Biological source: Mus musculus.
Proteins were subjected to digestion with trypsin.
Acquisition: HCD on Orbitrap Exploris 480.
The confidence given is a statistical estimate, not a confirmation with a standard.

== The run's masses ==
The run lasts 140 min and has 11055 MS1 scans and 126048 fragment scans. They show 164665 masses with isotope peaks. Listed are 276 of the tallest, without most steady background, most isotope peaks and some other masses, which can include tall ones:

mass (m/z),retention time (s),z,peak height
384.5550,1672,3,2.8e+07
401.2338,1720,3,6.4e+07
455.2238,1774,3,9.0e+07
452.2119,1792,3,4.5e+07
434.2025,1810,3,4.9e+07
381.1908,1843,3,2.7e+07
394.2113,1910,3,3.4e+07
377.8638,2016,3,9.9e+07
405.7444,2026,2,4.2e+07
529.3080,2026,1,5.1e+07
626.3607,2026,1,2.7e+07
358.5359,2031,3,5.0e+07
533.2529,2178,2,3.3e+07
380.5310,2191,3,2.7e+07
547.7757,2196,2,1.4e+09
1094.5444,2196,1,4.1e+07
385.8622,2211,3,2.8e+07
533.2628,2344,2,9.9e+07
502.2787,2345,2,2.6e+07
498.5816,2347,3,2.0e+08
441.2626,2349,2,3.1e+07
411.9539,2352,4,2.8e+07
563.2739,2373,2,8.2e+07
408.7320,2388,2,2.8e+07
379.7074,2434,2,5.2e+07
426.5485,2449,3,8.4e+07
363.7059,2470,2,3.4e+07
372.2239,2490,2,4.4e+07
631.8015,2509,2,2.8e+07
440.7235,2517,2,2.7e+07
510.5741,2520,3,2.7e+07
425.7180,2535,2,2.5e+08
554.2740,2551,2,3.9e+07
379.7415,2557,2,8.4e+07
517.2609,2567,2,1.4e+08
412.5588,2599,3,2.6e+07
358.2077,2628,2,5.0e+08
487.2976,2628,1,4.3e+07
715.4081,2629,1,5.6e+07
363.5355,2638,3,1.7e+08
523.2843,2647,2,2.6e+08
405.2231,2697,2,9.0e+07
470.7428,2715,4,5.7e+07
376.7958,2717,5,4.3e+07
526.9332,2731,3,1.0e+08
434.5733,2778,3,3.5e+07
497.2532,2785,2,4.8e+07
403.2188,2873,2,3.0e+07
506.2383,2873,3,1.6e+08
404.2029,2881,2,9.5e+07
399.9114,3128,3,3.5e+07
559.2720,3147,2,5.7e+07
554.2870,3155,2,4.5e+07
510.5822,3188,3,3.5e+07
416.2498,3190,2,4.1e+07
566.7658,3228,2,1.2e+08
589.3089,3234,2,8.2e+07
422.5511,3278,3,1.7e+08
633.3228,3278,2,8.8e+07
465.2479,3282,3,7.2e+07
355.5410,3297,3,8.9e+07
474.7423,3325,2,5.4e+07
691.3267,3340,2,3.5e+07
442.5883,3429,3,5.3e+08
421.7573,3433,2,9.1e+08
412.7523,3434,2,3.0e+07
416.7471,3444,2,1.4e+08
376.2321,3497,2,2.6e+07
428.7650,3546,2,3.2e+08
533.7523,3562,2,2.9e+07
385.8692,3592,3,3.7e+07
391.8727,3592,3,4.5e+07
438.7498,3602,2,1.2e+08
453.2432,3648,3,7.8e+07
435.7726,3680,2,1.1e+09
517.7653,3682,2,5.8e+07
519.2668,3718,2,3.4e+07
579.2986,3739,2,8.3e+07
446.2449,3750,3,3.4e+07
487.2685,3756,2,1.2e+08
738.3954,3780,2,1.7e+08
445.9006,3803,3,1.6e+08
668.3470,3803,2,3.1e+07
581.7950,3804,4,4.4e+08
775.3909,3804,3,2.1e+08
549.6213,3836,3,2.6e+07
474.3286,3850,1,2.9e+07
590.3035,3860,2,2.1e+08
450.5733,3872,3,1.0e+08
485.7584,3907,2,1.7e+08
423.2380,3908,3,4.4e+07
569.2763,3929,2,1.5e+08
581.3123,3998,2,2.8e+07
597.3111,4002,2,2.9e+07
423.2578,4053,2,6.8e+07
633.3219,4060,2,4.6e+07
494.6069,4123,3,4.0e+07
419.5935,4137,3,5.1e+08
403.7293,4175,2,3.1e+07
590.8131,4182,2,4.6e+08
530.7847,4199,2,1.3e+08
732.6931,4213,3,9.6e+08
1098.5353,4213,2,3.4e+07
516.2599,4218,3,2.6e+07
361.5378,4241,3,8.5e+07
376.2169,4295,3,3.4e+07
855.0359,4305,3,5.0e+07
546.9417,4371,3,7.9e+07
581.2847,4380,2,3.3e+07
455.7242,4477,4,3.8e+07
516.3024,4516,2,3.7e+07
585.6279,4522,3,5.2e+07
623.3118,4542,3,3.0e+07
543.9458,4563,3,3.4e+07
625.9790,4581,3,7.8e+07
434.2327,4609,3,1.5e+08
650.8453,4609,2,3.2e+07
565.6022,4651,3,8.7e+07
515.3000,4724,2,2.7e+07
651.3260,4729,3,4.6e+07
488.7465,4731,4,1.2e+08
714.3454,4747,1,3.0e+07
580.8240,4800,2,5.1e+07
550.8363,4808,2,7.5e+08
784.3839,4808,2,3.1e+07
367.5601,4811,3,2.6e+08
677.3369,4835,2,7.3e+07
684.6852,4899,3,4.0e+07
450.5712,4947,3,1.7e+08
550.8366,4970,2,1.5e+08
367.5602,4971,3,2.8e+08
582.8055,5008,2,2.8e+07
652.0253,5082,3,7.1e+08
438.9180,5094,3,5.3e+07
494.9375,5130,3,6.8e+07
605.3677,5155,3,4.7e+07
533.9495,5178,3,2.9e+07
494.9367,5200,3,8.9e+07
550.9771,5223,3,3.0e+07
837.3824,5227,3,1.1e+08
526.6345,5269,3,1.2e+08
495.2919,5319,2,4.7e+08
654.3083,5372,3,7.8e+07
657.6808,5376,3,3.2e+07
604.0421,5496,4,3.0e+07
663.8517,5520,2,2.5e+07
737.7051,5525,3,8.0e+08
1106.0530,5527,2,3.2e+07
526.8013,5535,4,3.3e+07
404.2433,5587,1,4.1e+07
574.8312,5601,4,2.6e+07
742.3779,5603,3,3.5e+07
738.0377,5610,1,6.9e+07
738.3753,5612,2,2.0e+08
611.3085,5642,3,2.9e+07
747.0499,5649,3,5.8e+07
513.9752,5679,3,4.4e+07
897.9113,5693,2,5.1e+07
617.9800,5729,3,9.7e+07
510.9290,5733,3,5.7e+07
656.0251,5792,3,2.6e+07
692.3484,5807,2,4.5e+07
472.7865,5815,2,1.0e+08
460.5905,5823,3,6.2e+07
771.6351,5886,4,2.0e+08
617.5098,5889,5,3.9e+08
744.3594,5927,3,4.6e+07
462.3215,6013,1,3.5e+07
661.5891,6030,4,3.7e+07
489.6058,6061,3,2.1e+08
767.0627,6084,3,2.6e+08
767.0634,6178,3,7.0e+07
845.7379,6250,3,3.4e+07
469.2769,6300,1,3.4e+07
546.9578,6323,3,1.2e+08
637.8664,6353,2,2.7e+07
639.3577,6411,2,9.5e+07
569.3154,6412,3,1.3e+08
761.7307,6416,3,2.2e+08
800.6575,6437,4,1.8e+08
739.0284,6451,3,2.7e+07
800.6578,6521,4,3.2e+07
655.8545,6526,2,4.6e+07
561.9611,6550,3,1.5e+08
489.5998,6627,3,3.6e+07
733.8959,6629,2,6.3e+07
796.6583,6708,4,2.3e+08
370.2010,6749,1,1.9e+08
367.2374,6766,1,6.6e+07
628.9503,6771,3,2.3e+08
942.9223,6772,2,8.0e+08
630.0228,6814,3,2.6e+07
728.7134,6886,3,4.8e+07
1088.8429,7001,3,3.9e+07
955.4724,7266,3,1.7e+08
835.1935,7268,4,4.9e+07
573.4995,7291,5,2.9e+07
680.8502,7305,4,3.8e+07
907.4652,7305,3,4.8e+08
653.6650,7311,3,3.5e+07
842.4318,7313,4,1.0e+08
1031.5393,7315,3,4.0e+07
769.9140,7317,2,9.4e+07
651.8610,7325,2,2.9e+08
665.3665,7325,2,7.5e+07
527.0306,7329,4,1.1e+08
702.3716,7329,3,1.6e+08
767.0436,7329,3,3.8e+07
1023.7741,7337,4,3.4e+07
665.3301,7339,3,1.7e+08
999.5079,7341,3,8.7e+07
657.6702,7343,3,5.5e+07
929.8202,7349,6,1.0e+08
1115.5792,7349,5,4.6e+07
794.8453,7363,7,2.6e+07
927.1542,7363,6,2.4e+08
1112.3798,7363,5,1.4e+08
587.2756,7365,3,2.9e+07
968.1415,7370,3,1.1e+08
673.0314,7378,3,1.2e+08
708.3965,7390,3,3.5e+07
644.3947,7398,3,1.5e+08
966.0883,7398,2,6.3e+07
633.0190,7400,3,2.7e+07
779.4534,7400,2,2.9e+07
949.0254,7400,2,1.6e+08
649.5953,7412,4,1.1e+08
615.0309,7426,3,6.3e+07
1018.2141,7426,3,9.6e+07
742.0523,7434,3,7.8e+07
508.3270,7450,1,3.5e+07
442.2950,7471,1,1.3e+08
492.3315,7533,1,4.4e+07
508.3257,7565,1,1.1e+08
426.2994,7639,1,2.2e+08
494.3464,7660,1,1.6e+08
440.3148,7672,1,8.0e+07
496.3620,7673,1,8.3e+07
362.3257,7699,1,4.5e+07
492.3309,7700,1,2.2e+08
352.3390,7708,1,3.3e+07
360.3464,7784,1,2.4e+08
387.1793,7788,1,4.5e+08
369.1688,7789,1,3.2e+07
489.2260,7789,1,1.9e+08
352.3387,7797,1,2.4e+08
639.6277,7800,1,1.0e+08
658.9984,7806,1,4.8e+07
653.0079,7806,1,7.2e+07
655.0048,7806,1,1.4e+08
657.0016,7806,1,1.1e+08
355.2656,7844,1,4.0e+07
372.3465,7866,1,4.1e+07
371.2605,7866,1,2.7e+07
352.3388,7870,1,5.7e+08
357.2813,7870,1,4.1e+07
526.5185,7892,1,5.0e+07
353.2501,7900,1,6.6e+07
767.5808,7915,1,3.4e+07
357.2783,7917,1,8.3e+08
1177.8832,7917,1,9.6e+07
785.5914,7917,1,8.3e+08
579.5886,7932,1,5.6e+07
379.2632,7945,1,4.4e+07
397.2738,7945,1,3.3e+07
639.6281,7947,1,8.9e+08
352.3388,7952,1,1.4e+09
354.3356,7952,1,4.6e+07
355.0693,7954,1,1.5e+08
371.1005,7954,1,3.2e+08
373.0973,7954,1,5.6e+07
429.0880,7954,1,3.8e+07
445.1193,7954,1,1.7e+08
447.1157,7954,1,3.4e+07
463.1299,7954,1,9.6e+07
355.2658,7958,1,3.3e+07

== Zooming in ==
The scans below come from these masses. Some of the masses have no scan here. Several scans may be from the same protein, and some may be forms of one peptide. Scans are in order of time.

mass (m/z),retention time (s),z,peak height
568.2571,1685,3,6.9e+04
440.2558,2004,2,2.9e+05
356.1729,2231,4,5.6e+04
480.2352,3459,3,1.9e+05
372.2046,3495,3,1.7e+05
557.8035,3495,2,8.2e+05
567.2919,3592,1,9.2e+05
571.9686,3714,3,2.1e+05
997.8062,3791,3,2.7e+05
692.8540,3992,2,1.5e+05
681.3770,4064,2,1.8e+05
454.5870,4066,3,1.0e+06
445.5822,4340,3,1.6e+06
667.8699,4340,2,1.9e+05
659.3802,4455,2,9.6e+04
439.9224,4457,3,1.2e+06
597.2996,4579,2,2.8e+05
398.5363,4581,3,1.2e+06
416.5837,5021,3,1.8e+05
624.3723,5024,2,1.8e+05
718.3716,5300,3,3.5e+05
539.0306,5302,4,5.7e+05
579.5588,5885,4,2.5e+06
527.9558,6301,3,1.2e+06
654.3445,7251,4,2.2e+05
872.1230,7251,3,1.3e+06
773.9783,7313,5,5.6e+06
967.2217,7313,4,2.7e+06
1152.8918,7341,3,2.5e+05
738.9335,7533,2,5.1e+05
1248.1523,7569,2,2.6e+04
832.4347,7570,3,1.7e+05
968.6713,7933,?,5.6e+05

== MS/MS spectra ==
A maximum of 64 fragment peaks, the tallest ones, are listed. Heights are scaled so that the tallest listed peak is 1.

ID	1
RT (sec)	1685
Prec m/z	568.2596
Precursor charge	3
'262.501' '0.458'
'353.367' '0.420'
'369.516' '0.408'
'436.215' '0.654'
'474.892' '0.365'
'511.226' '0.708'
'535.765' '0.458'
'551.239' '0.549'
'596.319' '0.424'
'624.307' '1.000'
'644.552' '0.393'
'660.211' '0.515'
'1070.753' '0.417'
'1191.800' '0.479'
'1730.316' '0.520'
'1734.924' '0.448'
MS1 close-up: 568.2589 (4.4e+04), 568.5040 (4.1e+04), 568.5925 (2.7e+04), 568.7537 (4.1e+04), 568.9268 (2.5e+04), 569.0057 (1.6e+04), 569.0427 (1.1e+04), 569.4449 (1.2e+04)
Proposed peptides:
#1 TGSHQIPTDSQDSSSR [good]
Source protein: A-kinase anchor protein 10, mitochondrial (Akap10, O88845)
Fragment annotation:
- y(4), 436.215
- b(5), 511.226
- y(5), 551.239
- a(6), 596.319
- b(6), 624.307

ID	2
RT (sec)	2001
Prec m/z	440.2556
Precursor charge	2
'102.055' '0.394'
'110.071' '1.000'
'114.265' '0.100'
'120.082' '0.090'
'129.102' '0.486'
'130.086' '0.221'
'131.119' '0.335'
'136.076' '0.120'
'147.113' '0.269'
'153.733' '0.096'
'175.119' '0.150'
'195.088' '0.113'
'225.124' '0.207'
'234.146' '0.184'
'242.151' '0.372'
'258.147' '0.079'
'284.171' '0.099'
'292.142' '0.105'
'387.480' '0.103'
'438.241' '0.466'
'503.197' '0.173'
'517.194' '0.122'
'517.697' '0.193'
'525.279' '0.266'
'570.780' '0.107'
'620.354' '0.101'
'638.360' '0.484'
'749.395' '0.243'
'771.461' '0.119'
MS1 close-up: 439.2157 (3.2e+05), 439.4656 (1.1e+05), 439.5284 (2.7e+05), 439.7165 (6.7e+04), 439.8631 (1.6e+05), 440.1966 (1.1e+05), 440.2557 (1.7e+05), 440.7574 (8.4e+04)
Proposed peptides:
#1 LQLSPGHK [firm]
Source protein: Neutrophil cytosol factor 2 (Ncf2, O70145)
Fragment annotation:
- H immonium, 110.071
- y(1)-H2O, 129.102
- y(1)-NH3, 130.086
- y(1), 147.113
- int GH, 195.088
- b(2)-NH3, 225.124
- b(2), 242.151
- y(2), 284.171
- int PGH, 292.142
- y(4), 438.241
- y(5), 525.279
- y(6)-H2O, 620.354
- y(6), 638.360
- y(7)-NH3, 749.395

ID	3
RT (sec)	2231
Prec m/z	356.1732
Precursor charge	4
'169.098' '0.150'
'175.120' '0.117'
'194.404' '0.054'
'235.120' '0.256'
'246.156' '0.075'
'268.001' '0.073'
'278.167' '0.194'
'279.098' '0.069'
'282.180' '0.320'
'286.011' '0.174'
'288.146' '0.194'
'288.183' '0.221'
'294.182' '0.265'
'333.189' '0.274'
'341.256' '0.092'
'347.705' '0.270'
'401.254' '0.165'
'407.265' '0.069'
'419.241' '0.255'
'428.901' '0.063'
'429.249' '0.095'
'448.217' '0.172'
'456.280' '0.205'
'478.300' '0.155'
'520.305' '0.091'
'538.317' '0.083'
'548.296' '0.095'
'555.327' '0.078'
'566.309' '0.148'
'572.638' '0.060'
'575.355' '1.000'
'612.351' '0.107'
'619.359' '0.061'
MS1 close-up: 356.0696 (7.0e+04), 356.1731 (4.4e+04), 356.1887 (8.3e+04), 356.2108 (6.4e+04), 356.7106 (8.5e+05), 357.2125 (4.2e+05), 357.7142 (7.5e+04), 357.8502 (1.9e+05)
Proposed peptides: no reliable match

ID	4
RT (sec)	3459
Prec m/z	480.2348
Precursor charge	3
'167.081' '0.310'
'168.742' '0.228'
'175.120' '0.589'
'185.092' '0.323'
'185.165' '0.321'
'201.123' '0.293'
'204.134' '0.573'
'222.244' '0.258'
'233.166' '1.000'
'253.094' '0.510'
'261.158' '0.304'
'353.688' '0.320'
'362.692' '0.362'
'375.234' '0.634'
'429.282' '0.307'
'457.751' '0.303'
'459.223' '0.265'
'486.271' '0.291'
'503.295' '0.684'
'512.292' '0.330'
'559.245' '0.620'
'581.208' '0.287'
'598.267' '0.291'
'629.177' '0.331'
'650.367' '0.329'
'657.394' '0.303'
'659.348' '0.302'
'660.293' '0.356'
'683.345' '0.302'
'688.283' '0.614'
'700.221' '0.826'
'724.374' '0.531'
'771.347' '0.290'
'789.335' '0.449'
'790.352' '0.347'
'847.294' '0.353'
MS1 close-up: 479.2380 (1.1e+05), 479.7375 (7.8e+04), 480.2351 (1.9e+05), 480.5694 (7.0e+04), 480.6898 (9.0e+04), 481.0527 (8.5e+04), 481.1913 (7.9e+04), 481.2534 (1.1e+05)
Proposed peptides:
#1 DRSAEETFQLSR [firm]
Source protein: Syntaxin-binding protein 3 (Stxbp3, Q60770)
Fragment annotation:
- y(1), 175.120
- y(3), 375.234
- y(4)-NH3, 486.271
- y(4), 503.295
- b(5), 559.245
- y(5), 650.367
- a(6), 660.293
- b(6), 688.283
- b(7), 789.335

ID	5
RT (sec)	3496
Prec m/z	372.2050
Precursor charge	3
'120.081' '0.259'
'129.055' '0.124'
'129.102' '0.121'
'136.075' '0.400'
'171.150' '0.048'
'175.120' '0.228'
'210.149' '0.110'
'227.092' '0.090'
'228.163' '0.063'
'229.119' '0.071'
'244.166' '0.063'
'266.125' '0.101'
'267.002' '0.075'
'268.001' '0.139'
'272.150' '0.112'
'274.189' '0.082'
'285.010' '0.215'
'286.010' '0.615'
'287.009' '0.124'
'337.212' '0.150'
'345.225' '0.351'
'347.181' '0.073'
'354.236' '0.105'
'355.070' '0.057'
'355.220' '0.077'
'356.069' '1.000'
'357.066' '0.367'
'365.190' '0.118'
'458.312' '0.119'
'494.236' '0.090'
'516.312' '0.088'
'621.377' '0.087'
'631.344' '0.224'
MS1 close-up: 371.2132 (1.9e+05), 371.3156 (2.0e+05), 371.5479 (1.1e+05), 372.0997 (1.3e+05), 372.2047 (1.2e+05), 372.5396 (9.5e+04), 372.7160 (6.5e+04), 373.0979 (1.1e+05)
Proposed peptides:
#1 HQVEYLGLR [firm]
Source protein: Unconventional myosin-If (Myo1f, P70248)
Fragment annotation:
- Y immonium, 136.075
- y(1), 175.120
- b(2), 266.125
- y(3), 345.225
- b(3)-H2O, 347.181
- b(3), 365.190
- y(4), 458.312
- b(4), 494.236
- y(5), 621.377

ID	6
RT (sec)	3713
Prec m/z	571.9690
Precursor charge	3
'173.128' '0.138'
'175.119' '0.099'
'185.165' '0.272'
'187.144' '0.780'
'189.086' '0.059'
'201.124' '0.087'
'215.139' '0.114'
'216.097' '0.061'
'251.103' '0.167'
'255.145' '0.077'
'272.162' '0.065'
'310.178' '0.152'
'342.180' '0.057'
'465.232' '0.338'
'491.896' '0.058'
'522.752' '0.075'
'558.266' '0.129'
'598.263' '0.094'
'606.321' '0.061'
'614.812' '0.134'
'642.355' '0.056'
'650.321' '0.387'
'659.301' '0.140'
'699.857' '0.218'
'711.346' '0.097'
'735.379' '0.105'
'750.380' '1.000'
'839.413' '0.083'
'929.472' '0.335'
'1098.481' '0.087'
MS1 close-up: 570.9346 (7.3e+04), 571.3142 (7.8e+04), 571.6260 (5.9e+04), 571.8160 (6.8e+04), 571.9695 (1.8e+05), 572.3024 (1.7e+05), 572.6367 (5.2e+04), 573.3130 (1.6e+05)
Proposed peptides:
#1 TITVALADGGRPDNTGR [firm]
Source protein: Alanine--tRNA ligase, cytoplasmic (Aars1, Q8BGQ7)
Fragment annotation:
- int TV-CO, 173.128
- y(1), 175.119
- a(2), 187.144
- int TV, 201.124
- b(2), 215.139
- int NT, 216.097
- int TVA, 272.162
- y(9)²⁺, 465.232
- y(10)²⁺, 522.752
- y(11)²⁺, 558.266
- y(12)²⁺, 614.812
- y(13)²⁺, 650.321
- y(6), 659.301
- y(14)²⁺, 699.857
- y(15)²⁺, 750.380
- y(9), 929.472
- y(11)-NH3, 1098.481

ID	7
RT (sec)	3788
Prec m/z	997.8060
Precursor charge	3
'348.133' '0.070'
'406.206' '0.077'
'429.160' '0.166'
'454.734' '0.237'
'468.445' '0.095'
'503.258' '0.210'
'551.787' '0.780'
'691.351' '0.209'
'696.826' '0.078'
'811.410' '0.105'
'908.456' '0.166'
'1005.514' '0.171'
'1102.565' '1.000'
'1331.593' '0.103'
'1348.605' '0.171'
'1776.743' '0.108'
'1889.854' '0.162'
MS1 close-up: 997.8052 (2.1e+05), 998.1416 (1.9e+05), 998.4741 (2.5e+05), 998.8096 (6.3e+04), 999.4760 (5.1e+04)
Proposed peptides:
#1 IHPQSQPQEDTSPESDIPPPPNSSPPGR [good]
Source protein: Neutrophil cytosol factor 2 (Ncf2, O70145)
Fragment annotation:
- y(8)²⁺, 406.206
- int PESD, 429.160
- y(9)²⁺, 454.734
- y(10)²⁺, 503.258
- y(11)²⁺, 551.787
- b(6), 691.351
- y(8), 811.410
- y(9), 908.456
- y(10), 1005.514
- y(11), 1102.565
- b(12)-NH3, 1331.593
- b(12), 1348.605
- b(16), 1776.743
- b(17), 1889.854

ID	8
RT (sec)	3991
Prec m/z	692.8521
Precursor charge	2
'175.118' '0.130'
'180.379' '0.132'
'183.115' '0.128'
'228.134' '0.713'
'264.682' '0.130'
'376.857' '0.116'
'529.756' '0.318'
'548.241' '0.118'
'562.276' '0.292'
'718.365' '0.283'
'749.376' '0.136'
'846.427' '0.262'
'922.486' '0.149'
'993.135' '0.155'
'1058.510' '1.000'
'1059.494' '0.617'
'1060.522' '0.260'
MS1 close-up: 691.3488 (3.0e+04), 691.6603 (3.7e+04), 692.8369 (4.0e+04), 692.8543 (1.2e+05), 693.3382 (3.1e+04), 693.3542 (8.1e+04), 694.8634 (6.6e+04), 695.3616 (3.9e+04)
Proposed peptides:
#1 LNVPDQGVAGMQR [firm]
Source protein: Unconventional myosin-If (Myo1f, P70248)
Fragment annotation:
- y(1), 175.118
- b(2), 228.134
- y(10)²⁺, 529.756
- y(5), 562.276
- y(7), 718.365
- y(8), 846.427
- y(10), 1058.510

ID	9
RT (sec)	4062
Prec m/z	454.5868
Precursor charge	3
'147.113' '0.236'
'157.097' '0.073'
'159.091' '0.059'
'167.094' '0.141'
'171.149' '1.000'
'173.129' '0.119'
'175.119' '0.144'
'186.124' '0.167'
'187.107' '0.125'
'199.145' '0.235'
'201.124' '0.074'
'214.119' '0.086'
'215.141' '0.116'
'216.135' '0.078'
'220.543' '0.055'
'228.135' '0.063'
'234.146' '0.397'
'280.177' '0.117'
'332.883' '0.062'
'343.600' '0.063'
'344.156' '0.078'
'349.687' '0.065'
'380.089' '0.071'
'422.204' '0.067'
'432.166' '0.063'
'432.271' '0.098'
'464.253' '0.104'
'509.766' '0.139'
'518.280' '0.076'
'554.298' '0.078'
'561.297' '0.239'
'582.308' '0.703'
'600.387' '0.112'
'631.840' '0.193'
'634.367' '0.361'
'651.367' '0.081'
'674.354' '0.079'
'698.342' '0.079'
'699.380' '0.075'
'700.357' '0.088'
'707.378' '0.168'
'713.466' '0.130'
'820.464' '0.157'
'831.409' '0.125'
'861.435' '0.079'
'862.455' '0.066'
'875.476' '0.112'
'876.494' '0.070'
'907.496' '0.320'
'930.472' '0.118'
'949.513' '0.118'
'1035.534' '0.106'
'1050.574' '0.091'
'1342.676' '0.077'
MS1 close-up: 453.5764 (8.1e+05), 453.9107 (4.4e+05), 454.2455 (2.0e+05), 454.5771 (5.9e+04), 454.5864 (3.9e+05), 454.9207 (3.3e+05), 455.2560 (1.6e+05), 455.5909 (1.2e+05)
Proposed peptides:
#1 VVGAQSLKDMVSK [firm]
Source protein: 6-phosphogluconate dehydrogenase, decarboxylating (Pgd, Q9DCD0)
Fragment annotation:
- y(1), 147.113
- int VG, 157.097
- a(2), 171.149
- int SL-CO, 173.129
- int VS, 187.107
- b(2), 199.145
- int SL, 201.124
- y(2)-H2O, 216.135
- int VGA, 228.135
- y(2), 234.146
- int GAQS, 344.156
- y(4), 464.253
- y(9)-NH3²⁺, 509.766
- y(9)²⁺, 518.280
- y(11)²⁺, 582.308
- y(12)²⁺, 631.840
- y(6), 707.378
- y(7), 820.464
- y(8), 907.496

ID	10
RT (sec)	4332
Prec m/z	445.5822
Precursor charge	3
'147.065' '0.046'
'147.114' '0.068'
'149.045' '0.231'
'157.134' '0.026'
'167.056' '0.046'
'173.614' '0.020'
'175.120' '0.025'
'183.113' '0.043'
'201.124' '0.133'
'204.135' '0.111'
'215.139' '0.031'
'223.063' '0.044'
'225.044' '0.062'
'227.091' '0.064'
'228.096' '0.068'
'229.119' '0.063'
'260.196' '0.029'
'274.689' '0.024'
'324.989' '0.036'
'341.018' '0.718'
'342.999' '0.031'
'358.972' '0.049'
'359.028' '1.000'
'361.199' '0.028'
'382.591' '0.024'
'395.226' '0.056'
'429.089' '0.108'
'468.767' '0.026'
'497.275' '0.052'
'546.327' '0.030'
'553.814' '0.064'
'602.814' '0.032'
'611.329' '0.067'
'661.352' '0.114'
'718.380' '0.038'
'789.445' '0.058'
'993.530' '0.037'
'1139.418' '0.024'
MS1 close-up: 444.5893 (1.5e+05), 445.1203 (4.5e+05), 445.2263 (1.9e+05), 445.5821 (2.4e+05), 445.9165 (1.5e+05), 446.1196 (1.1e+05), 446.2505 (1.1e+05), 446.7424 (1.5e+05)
Proposed peptides:
#1 LDLGFKDGQTIK [firm]
Source protein: Adaptin ear-binding coat-associated protein 2 (Necap2, Q9D1J1)
Fragment annotation:
- y(1), 147.114
- a(2), 201.124
- b(2), 229.119
- y(2), 260.196
- y(7)²⁺, 395.226
- y(8)²⁺, 468.767
- y(9)²⁺, 497.275
- y(5), 546.327
- y(10)²⁺, 553.814
- y(11)-NH3²⁺, 602.814
- y(11)²⁺, 611.329
- y(6), 661.352
- y(7), 789.445
- y(9), 993.530

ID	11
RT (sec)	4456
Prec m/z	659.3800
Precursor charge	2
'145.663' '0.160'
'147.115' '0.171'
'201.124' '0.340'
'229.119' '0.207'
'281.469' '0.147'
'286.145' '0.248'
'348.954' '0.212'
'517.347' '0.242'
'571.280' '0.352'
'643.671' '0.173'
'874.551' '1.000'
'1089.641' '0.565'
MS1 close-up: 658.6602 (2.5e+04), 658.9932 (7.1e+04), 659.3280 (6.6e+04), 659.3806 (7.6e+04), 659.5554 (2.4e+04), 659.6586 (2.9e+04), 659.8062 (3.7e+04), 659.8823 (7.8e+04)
Proposed peptides:
#1 VEGGTPLFTLRK [good]
Source protein: Dihydrolipoyllysine-residue succinyltransferase component of 2-oxoglutarate dehydrogenase complex, mitochondrial (Dlst, Q9D2G2)
Fragment annotation:
- y(1), 147.115
- a(2), 201.124
- b(2), 229.119
- b(3), 286.145
- y(4), 517.347
- y(7), 874.551
- y(10), 1089.641

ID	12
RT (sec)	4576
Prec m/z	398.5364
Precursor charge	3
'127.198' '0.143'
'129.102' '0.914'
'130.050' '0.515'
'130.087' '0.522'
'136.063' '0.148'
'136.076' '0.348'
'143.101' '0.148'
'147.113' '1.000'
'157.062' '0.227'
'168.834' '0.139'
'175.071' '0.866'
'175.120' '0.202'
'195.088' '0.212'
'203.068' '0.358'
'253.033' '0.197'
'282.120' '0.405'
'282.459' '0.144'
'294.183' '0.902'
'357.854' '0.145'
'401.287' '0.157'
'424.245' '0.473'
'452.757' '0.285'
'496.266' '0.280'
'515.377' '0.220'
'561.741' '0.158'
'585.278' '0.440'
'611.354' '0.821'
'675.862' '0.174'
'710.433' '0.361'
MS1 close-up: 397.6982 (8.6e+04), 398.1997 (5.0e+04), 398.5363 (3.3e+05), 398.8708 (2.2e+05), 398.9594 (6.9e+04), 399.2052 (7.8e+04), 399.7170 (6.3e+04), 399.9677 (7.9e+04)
Proposed peptides:
#1 DSSGHVGFIFK [firm]
Source protein: Syntenin-1 (Sdcbp, O08992)
Fragment annotation:
- y(1)-H2O, 129.102
- y(1)-NH3, 130.087
- y(1), 147.113
- a(2), 175.071
- int GH, 195.088
- b(2), 203.068
- int SGH, 282.120
- y(2), 294.183
- y(7)²⁺, 424.245
- y(8)²⁺, 452.757
- y(9)²⁺, 496.266
- y(5), 611.354
- y(6), 710.433

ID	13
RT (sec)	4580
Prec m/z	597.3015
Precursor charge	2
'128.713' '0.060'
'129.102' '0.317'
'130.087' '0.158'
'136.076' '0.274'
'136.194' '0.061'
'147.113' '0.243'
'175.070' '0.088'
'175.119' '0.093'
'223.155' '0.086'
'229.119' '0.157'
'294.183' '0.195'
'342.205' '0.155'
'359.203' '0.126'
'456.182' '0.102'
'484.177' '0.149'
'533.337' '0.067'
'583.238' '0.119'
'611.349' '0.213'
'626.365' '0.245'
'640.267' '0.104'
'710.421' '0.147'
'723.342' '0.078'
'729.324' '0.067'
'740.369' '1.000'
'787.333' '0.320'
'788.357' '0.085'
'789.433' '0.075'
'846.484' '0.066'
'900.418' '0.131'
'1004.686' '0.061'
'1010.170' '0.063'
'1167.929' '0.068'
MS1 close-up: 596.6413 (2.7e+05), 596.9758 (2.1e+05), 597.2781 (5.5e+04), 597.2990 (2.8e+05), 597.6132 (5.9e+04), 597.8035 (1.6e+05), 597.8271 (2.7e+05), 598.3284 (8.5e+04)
The same neutral mass as scan 12, at another charge and at about the same time. Shared peaks include that scan's y(1), y(2), y(5) and y(6).
Proposed peptides:
#1 DSSGHVGFIFK [firm]
Source protein: Syntenin-1 (Sdcbp, O08992)
Fragment annotation:
- y(1)-H2O, 129.102
- y(1)-NH3, 130.087
- y(1), 147.113
- a(2), 175.070
- y(2), 294.183
- a(5), 456.182
- b(5), 484.177
- y(5), 611.349
- b(7), 640.267
- y(6), 710.421
- b(8), 787.333
- b(9), 900.418

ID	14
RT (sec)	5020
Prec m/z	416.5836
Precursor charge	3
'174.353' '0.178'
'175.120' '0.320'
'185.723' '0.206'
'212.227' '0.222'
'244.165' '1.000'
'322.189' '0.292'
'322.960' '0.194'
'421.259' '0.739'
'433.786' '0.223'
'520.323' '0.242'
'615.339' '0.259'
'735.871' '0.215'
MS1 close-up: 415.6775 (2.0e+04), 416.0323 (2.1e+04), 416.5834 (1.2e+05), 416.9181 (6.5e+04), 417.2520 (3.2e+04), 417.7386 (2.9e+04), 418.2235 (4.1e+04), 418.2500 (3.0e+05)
Proposed peptides:
#1 HIAVVLEEIPK [firm]
Source protein: Syntaxin-binding protein 3 (Stxbp3, Q60770)
Fragment annotation:
- y(2), 244.165
- b(3), 322.189
- b(4), 421.259
- b(5), 520.323
- y(5), 615.339

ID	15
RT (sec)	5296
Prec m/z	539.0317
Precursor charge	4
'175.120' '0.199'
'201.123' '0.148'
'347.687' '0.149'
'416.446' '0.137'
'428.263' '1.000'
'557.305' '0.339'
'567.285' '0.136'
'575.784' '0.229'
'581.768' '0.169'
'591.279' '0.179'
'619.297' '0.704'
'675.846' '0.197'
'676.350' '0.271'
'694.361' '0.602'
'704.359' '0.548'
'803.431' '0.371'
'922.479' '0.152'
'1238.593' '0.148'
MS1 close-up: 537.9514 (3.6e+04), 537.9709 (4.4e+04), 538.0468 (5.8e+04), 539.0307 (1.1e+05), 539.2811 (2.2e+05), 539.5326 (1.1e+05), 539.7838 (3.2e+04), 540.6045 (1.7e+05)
Proposed peptides:
#1 ADFKELVLSNNDLHEPGVR [firm]
Source protein: Ribonuclease inhibitor (Rnh1, Q91VI7)
Fragment annotation:
- y(1), 175.120
- int LS, 201.123
- y(6)²⁺, 347.687
- y(4), 428.263
- y(5), 557.305
- y(10)²⁺, 575.784
- b(5), 591.279
- y(11)²⁺, 619.297
- y(12)²⁺, 675.846
- y(6)-H2O, 676.350
- y(6), 694.361
- b(6), 704.359
- b(7), 803.431
- y(8), 922.479

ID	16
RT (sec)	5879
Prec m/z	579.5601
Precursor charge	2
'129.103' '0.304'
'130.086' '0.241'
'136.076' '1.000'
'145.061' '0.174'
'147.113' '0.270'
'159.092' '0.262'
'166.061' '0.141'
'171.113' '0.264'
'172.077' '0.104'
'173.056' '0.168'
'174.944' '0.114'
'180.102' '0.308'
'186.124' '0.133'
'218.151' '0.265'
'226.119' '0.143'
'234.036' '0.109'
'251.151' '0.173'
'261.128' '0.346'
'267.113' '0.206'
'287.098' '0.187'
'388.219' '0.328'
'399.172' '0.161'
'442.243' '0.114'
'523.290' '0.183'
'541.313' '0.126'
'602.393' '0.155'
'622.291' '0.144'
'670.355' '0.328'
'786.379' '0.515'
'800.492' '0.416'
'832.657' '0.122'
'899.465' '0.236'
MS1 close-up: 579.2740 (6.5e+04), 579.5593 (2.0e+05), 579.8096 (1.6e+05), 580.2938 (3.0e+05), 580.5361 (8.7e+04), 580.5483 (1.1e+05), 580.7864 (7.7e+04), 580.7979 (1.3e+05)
Proposed peptides: no reliable match

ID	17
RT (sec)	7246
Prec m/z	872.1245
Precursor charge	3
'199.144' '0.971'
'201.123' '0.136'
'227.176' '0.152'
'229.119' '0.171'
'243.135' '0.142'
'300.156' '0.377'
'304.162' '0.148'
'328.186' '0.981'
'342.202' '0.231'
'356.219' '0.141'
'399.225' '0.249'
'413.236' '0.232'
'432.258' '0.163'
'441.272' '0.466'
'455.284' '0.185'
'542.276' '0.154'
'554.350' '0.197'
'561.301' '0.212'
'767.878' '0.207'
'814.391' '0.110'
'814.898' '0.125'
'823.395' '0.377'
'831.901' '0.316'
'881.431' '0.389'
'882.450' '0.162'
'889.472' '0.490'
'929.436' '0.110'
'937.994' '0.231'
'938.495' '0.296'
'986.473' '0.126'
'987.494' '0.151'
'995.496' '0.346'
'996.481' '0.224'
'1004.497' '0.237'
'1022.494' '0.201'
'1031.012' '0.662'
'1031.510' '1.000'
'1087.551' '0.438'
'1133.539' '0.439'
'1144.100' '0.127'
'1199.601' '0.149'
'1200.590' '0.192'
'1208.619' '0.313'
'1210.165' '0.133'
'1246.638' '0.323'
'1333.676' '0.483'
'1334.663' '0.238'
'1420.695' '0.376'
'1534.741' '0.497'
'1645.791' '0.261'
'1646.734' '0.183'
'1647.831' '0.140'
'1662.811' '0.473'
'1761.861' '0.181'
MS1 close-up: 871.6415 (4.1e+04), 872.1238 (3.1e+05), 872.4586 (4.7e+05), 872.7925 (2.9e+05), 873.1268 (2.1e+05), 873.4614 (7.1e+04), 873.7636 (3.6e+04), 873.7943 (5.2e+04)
Proposed peptides:
#1 VVELLADIVQNSSLEDSQIEKER [firm]
Source protein: Cytochrome b-c1 complex subunit 1, mitochondrial (Uqcrc1, Q9CZ13)
Fragment annotation:
- b(2), 199.144
- int SL, 201.123
- int LL, 227.176
- int VE, 229.119
- int EL, 243.135
- int LAD, 300.156
- y(2), 304.162
- b(3), 328.186
- int VEL, 342.202
- int ELL, 356.219
- int ADIV, 399.225
- y(3), 432.258
- b(4), 441.272
- int VELL, 455.284
- b(5), 554.350
- y(4), 561.301
- y(13)²⁺, 767.878
- y(14)-NH3²⁺, 823.395
- y(14)²⁺, 831.901
- y(15)²⁺, 881.431
- y(7), 889.472
- y(16)²⁺, 937.994
- y(16)²⁺+i, 938.495
- y(8)-H2O, 986.473
- y(8)-NH3, 987.494
- y(17)²⁺, 995.496
- y(8), 1004.497
- y(18)-NH3²⁺, 1022.494
- y(18)²⁺, 1031.012
- y(18)²⁺+i, 1031.510
- y(19)²⁺, 1087.551
- y(9), 1133.539
- y(20)²⁺, 1144.100
- y(21)-H2O²⁺, 1199.601
- y(21)²⁺, 1208.619
- y(10), 1246.638
- y(11), 1333.676
- y(12), 1420.695
- y(13), 1534.741
- y(14)-NH3, 1645.791
- y(14), 1662.811
- y(15), 1761.861

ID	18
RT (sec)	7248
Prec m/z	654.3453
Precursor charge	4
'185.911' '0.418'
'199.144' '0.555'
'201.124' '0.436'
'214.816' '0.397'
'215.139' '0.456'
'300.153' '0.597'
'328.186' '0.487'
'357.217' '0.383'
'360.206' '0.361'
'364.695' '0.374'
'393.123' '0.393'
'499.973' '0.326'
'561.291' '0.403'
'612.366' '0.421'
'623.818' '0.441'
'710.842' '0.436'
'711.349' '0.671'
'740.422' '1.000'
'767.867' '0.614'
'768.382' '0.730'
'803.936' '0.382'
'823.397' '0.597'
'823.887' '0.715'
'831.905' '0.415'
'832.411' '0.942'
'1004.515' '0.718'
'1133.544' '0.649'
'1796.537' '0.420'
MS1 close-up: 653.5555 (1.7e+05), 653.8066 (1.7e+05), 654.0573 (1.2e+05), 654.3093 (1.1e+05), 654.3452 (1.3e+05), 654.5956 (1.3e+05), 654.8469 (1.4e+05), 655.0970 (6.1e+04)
Same neutral mass as scan 17, in a different charge state and at about the same time. The peaks in common include that scan's b(2), b(3), y(4), y(8), y(9), y(13)²⁺ and y(14)²⁺.
Proposed peptides:
#1 VVELLADIVQNSSLEDSQIEKER [good]
Source protein: Cytochrome b-c1 complex subunit 1, mitochondrial (Uqcrc1, Q9CZ13)
Fragment annotation:
- b(2), 199.144
- int SL, 201.124
- int LAD, 300.153
- b(3), 328.186
- y(4), 561.291
- y(10)²⁺, 623.818
- y(12)²⁺, 710.842
- y(12)²⁺+i, 711.349
- b(7), 740.422
- y(13)²⁺, 767.867
- y(14)-NH3²⁺, 823.397
- y(14)²⁺, 831.905
- y(8), 1004.515
- y(9), 1133.544

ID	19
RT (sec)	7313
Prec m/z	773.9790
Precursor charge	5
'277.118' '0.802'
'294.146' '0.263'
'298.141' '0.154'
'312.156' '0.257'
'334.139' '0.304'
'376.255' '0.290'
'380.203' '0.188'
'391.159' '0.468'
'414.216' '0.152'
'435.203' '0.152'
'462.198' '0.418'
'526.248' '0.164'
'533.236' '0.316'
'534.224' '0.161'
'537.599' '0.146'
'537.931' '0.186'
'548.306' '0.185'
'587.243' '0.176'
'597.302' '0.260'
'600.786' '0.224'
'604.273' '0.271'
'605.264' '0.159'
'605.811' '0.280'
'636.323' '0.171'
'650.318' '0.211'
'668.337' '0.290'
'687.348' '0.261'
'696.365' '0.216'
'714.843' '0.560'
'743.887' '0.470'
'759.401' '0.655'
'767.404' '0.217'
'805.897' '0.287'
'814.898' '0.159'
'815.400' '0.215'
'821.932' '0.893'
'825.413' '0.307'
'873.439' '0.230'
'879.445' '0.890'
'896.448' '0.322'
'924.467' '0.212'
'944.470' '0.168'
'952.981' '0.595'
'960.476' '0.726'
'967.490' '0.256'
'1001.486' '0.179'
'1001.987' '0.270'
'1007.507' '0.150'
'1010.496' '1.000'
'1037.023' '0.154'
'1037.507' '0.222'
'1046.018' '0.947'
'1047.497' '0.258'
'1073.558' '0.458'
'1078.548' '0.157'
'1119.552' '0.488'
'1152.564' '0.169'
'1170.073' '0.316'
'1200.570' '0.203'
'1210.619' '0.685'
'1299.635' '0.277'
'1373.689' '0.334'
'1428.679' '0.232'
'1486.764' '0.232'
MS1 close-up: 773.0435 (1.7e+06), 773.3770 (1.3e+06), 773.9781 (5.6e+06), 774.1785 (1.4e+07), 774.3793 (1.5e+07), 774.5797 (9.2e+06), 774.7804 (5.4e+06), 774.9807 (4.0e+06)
Proposed peptides:
#1 FENAAAGNKPEAVEVTFADFDGVLYHISNPNGDKTK [firm]
Source protein: Actin-related protein 2/3 complex subunit 2 (Arpc2, Q9CVB6)
Fragment annotation:
- b(2), 277.118
- int PEA, 298.141
- int FAD, 334.139
- y(3), 376.255
- y(7)²⁺, 380.203
- b(3), 391.159
- int LYH, 414.216
- b(4), 462.198
- int PEAVE, 526.248
- b(5), 533.236
- y(5), 548.306
- b(6)-NH3, 587.243
- y(11)-NH3²⁺, 597.302
- b(12)²⁺, 600.786
- b(6), 604.273
- y(11)²⁺, 605.811
- b(13)²⁺, 650.318
- y(12)²⁺, 687.348
- b(14)²⁺, 714.843
- y(13)²⁺, 743.887
- y(7), 759.401
- b(16)-H2O²⁺, 805.897
- b(16)²⁺, 814.898
- b(16)²⁺+i, 815.400
- y(15)²⁺, 821.932
- y(8), 873.439
- y(16)²⁺, 879.445
- y(17)-NH3²⁺, 944.470
- y(17)²⁺, 952.981
- y(9), 960.476
- y(18)-H2O²⁺, 1001.486
- y(18)-NH3²⁺, 1001.987
- y(18)²⁺, 1010.496
- y(19)-NH3²⁺, 1037.507
- y(19)²⁺, 1046.018
- y(10), 1073.558
- y(20)²⁺, 1119.552
- y(21)²⁺, 1170.073
- b(12), 1200.570
- y(11), 1210.619
- b(13), 1299.635
- y(12), 1373.689
- b(14), 1428.679
- y(13), 1486.764

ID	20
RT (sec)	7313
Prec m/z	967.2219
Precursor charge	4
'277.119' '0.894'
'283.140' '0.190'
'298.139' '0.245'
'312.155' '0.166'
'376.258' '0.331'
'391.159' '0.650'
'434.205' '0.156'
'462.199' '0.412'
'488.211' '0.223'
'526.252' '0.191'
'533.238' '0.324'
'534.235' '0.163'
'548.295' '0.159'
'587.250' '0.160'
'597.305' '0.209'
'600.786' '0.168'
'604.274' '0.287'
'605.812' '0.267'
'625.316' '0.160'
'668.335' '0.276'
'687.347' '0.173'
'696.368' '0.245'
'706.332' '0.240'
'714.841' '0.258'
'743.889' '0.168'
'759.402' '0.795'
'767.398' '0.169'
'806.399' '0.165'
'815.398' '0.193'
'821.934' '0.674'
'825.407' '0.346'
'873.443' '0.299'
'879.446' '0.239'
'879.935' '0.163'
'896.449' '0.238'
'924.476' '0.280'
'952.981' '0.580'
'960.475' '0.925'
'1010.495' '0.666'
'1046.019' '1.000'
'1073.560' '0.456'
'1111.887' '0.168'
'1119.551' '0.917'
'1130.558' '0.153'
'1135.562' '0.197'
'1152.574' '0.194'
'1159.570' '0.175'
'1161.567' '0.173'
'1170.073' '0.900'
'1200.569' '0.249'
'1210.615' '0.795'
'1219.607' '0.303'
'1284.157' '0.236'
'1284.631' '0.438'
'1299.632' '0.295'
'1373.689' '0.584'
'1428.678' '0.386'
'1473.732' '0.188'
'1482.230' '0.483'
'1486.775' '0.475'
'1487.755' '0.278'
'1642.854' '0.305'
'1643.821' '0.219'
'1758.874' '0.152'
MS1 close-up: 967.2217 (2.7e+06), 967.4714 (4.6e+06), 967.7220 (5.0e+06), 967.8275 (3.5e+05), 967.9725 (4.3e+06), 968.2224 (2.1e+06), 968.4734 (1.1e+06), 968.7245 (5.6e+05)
The same neutral mass as scan 19, in a different charge state and at about the same time. Shared peaks include that scan's y(13)²⁺, y(15)²⁺, y(16)²⁺, y(17)²⁺, y(18)²⁺, y(19)²⁺, y(20)²⁺ and y(21)²⁺.
Proposed peptides:
#1 FENAAAGNKPEAVEVTFADFDGVLYHISNPNGDKTK [firm]
Source protein: Actin-related protein 2/3 complex subunit 2 (Arpc2, Q9CVB6)
Fragment annotation:
- b(2), 277.119
- int PEA, 298.139
- y(3), 376.258
- b(3), 391.159
- a(4), 434.205
- b(4), 462.199
- int PEAVE, 526.252
- b(5), 533.238
- b(6)-NH3, 587.250
- y(11)-NH3²⁺, 597.305
- b(12)²⁺, 600.786
- b(6), 604.274
- y(11)²⁺, 605.812
- y(12)²⁺, 687.347
- b(14)-NH3²⁺, 706.332
- b(14)²⁺, 714.841
- y(13)²⁺, 743.889
- y(7), 759.402
- b(16)-NH3²⁺, 806.399
- y(15)²⁺, 821.934
- y(8), 873.443
- y(16)²⁺, 879.446
- b(17)-NH3²⁺, 879.935
- y(17)²⁺, 952.981
- y(9), 960.475
- y(18)²⁺, 1010.495
- y(19)²⁺, 1046.019
- y(10), 1073.560
- y(31)³⁺, 1111.887
- y(20)²⁺, 1119.551
- y(32)³⁺, 1135.562
- y(21)-NH3²⁺, 1161.567
- y(21)²⁺, 1170.073
- b(12), 1200.569
- y(11), 1210.615
- y(22)²⁺, 1219.607
- b(13), 1299.632
- y(12), 1373.689
- b(14), 1428.678
- y(27)-NH3²⁺, 1473.732
- y(27)²⁺, 1482.230
- y(13), 1486.775
- y(15), 1642.854

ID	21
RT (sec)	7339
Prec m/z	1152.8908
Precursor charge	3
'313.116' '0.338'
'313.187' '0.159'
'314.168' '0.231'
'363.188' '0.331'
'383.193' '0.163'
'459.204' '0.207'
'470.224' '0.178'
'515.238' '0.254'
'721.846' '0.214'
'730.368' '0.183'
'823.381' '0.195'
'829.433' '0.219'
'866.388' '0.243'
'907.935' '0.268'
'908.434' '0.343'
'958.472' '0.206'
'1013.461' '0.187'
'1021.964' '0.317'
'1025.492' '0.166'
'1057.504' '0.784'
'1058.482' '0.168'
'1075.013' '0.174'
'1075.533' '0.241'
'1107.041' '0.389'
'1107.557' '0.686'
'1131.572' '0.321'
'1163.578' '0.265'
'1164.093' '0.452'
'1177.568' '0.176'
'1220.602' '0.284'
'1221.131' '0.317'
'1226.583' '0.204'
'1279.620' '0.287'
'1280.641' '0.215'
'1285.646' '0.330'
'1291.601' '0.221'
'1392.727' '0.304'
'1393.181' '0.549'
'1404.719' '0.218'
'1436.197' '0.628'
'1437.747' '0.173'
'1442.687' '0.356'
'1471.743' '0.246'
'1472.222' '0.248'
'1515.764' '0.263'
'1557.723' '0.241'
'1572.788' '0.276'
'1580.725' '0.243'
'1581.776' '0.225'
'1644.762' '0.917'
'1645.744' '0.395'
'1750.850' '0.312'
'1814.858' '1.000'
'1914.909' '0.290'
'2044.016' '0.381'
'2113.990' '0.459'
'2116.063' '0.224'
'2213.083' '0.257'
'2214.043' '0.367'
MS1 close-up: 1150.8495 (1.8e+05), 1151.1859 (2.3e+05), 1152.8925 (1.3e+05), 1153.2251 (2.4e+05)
Proposed peptides:
#1 LAENSASSEELLVAEVGISDYGDKLNM[Oxidation]ELSEK [good]
Source protein: Endoplasmic reticulum resident protein 29 (Erp29, P57759)
Fragment annotation:
- b(3), 314.168
- y(3), 363.188
- b(5), 515.238
- y(12)²⁺, 721.846
- y(7), 866.388
- y(16)²⁺, 907.935
- y(16)²⁺+i, 908.434
- y(18)-NH3²⁺, 1013.461
- y(18)²⁺, 1021.964
- y(19)²⁺, 1057.504
- y(20)²⁺, 1107.041
- y(9), 1107.557
- y(21)²⁺, 1163.578
- b(12)-H2O, 1226.583
- y(11), 1279.620
- y(26)²⁺, 1436.197
- y(12), 1442.687
- y(13), 1557.723
- y(14), 1644.762
- y(16)-CH4SO, 1750.850
- y(16), 1814.858
- y(19), 2113.990
- y(20), 2213.083

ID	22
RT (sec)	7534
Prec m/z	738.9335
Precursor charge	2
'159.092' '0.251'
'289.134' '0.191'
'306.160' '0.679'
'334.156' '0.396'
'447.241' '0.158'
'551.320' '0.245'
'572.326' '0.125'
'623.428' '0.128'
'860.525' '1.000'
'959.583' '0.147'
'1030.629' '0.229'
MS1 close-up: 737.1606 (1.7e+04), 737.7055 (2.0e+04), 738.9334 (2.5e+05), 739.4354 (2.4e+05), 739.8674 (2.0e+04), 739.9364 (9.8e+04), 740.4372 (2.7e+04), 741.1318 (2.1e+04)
Proposed peptides:
#1 WFLAVPLVSLGFK [good]
Source protein: NADH dehydrogenase [ubiquinone] 1 alpha subcomplex subunit 9, mitochondrial (Ndufa9, Q9DC69)
Fragment annotation:
- W immonium, 159.092
- a(2), 306.160
- b(2), 334.156
- b(3), 447.241
- y(5), 551.320
- y(8), 860.525
- y(10), 1030.629

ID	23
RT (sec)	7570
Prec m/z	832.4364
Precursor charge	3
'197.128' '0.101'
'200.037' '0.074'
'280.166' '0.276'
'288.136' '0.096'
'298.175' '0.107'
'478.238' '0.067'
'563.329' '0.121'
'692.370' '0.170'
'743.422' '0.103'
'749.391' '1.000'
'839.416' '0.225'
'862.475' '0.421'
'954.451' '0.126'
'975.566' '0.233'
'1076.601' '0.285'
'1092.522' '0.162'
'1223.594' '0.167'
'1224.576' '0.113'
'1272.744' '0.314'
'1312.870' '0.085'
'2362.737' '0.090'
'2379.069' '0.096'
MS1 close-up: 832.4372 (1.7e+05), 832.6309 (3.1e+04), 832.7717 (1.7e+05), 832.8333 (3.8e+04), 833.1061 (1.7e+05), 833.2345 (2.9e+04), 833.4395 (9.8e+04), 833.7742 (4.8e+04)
Proposed peptides:
#1 WTAISALEYGMPVTLIGEAVFAR [good]
Source protein: 6-phosphogluconate dehydrogenase, decarboxylating (Pgd, Q9DCD0)
Fragment annotation:
- int PV, 197.128
- int PVT-H2O, 280.166
- b(2), 288.136
- int PVT, 298.175
- y(5), 563.329
- y(6), 692.370
- b(7), 743.422
- y(7), 749.391
- y(8), 862.475
- y(9), 975.566
- y(10), 1076.601
- b(10), 1092.522
- b(11), 1223.594
- y(12), 1272.744

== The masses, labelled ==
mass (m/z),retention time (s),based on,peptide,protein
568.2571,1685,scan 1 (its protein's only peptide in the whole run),TGSHQIPTDSQDSSSR,Akap10 (rests on one peptide)
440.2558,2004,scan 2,LQLSPGHK,Ncf2
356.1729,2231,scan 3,unknown,-
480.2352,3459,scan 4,DRSAEETFQLSR,Stxbp3
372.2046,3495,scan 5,HQVEYLGLR,Myo1f
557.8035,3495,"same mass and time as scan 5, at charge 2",HQVEYLGLR,Myo1f
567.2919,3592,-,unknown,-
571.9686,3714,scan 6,TITVALADGGRPDNTGR,Aars1
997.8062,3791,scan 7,IHPQSQPQEDTSPESDIPPPPNSSPPGR,Ncf2
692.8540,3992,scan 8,LNVPDQGVAGMQR,Myo1f
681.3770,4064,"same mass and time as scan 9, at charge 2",VVGAQSLKDMVSK,Pgd
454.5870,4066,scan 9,VVGAQSLKDMVSK,Pgd
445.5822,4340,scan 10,LDLGFKDGQTIK,Necap2
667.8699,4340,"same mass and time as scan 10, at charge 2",LDLGFKDGQTIK,Necap2
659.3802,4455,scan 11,VEGGTPLFTLRK,Dlst
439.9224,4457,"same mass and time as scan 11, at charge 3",VEGGTPLFTLRK,Dlst
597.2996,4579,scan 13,DSSGHVGFIFK,Sdcbp
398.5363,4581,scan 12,DSSGHVGFIFK,Sdcbp
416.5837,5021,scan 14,HIAVVLEEIPK,Stxbp3
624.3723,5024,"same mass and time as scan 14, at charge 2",HIAVVLEEIPK,Stxbp3
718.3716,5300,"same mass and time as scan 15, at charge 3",ADFKELVLSNNDLHEPGVR,Rnh1
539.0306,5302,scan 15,ADFKELVLSNNDLHEPGVR,Rnh1
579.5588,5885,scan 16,unknown,-
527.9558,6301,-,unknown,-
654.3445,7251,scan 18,VVELLADIVQNSSLEDSQIEKER,Uqcrc1
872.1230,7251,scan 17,VVELLADIVQNSSLEDSQIEKER,Uqcrc1
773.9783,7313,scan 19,FENAAAGNKPEAVEVTFADFDGVLYHISNPNGDKTK,Arpc2
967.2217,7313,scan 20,FENAAAGNKPEAVEVTFADFDGVLYHISNPNGDKTK,Arpc2
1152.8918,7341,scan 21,LAENSASSEELLVAEVGISDYGDKLNM[Oxidation]ELSEK,Erp29
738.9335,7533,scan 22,WFLAVPLVSLGFK,Ndufa9
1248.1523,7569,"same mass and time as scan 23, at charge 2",WTAISALEYGMPVTLIGEAVFAR,Pgd
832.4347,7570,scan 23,WTAISALEYGMPVTLIGEAVFAR,Pgd
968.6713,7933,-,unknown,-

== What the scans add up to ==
- Scans 2 and 7: 2 peptides of Neutrophil cytosol factor 2 (Ncf2, O70145). These scans cover residues 301-336 of its 525 residues.
- Scans 4 and 14: 2 peptides of Syntaxin-binding protein 3 (Stxbp3, Q60770). These scans cover residues 296-306 and 462-473 of its 592 residues.
- Scans 5 and 8: 2 peptides of Unconventional myosin-If (Myo1f, P70248). These scans cover residues 603-611 and 1010-1022 of its 1099 residues.
- Scans 9 and 23: 2 peptides of 6-phosphogluconate dehydrogenase, decarboxylating (Pgd, Q9DCD0). These scans cover residues 52-64 and 266-288 of its 483 residues.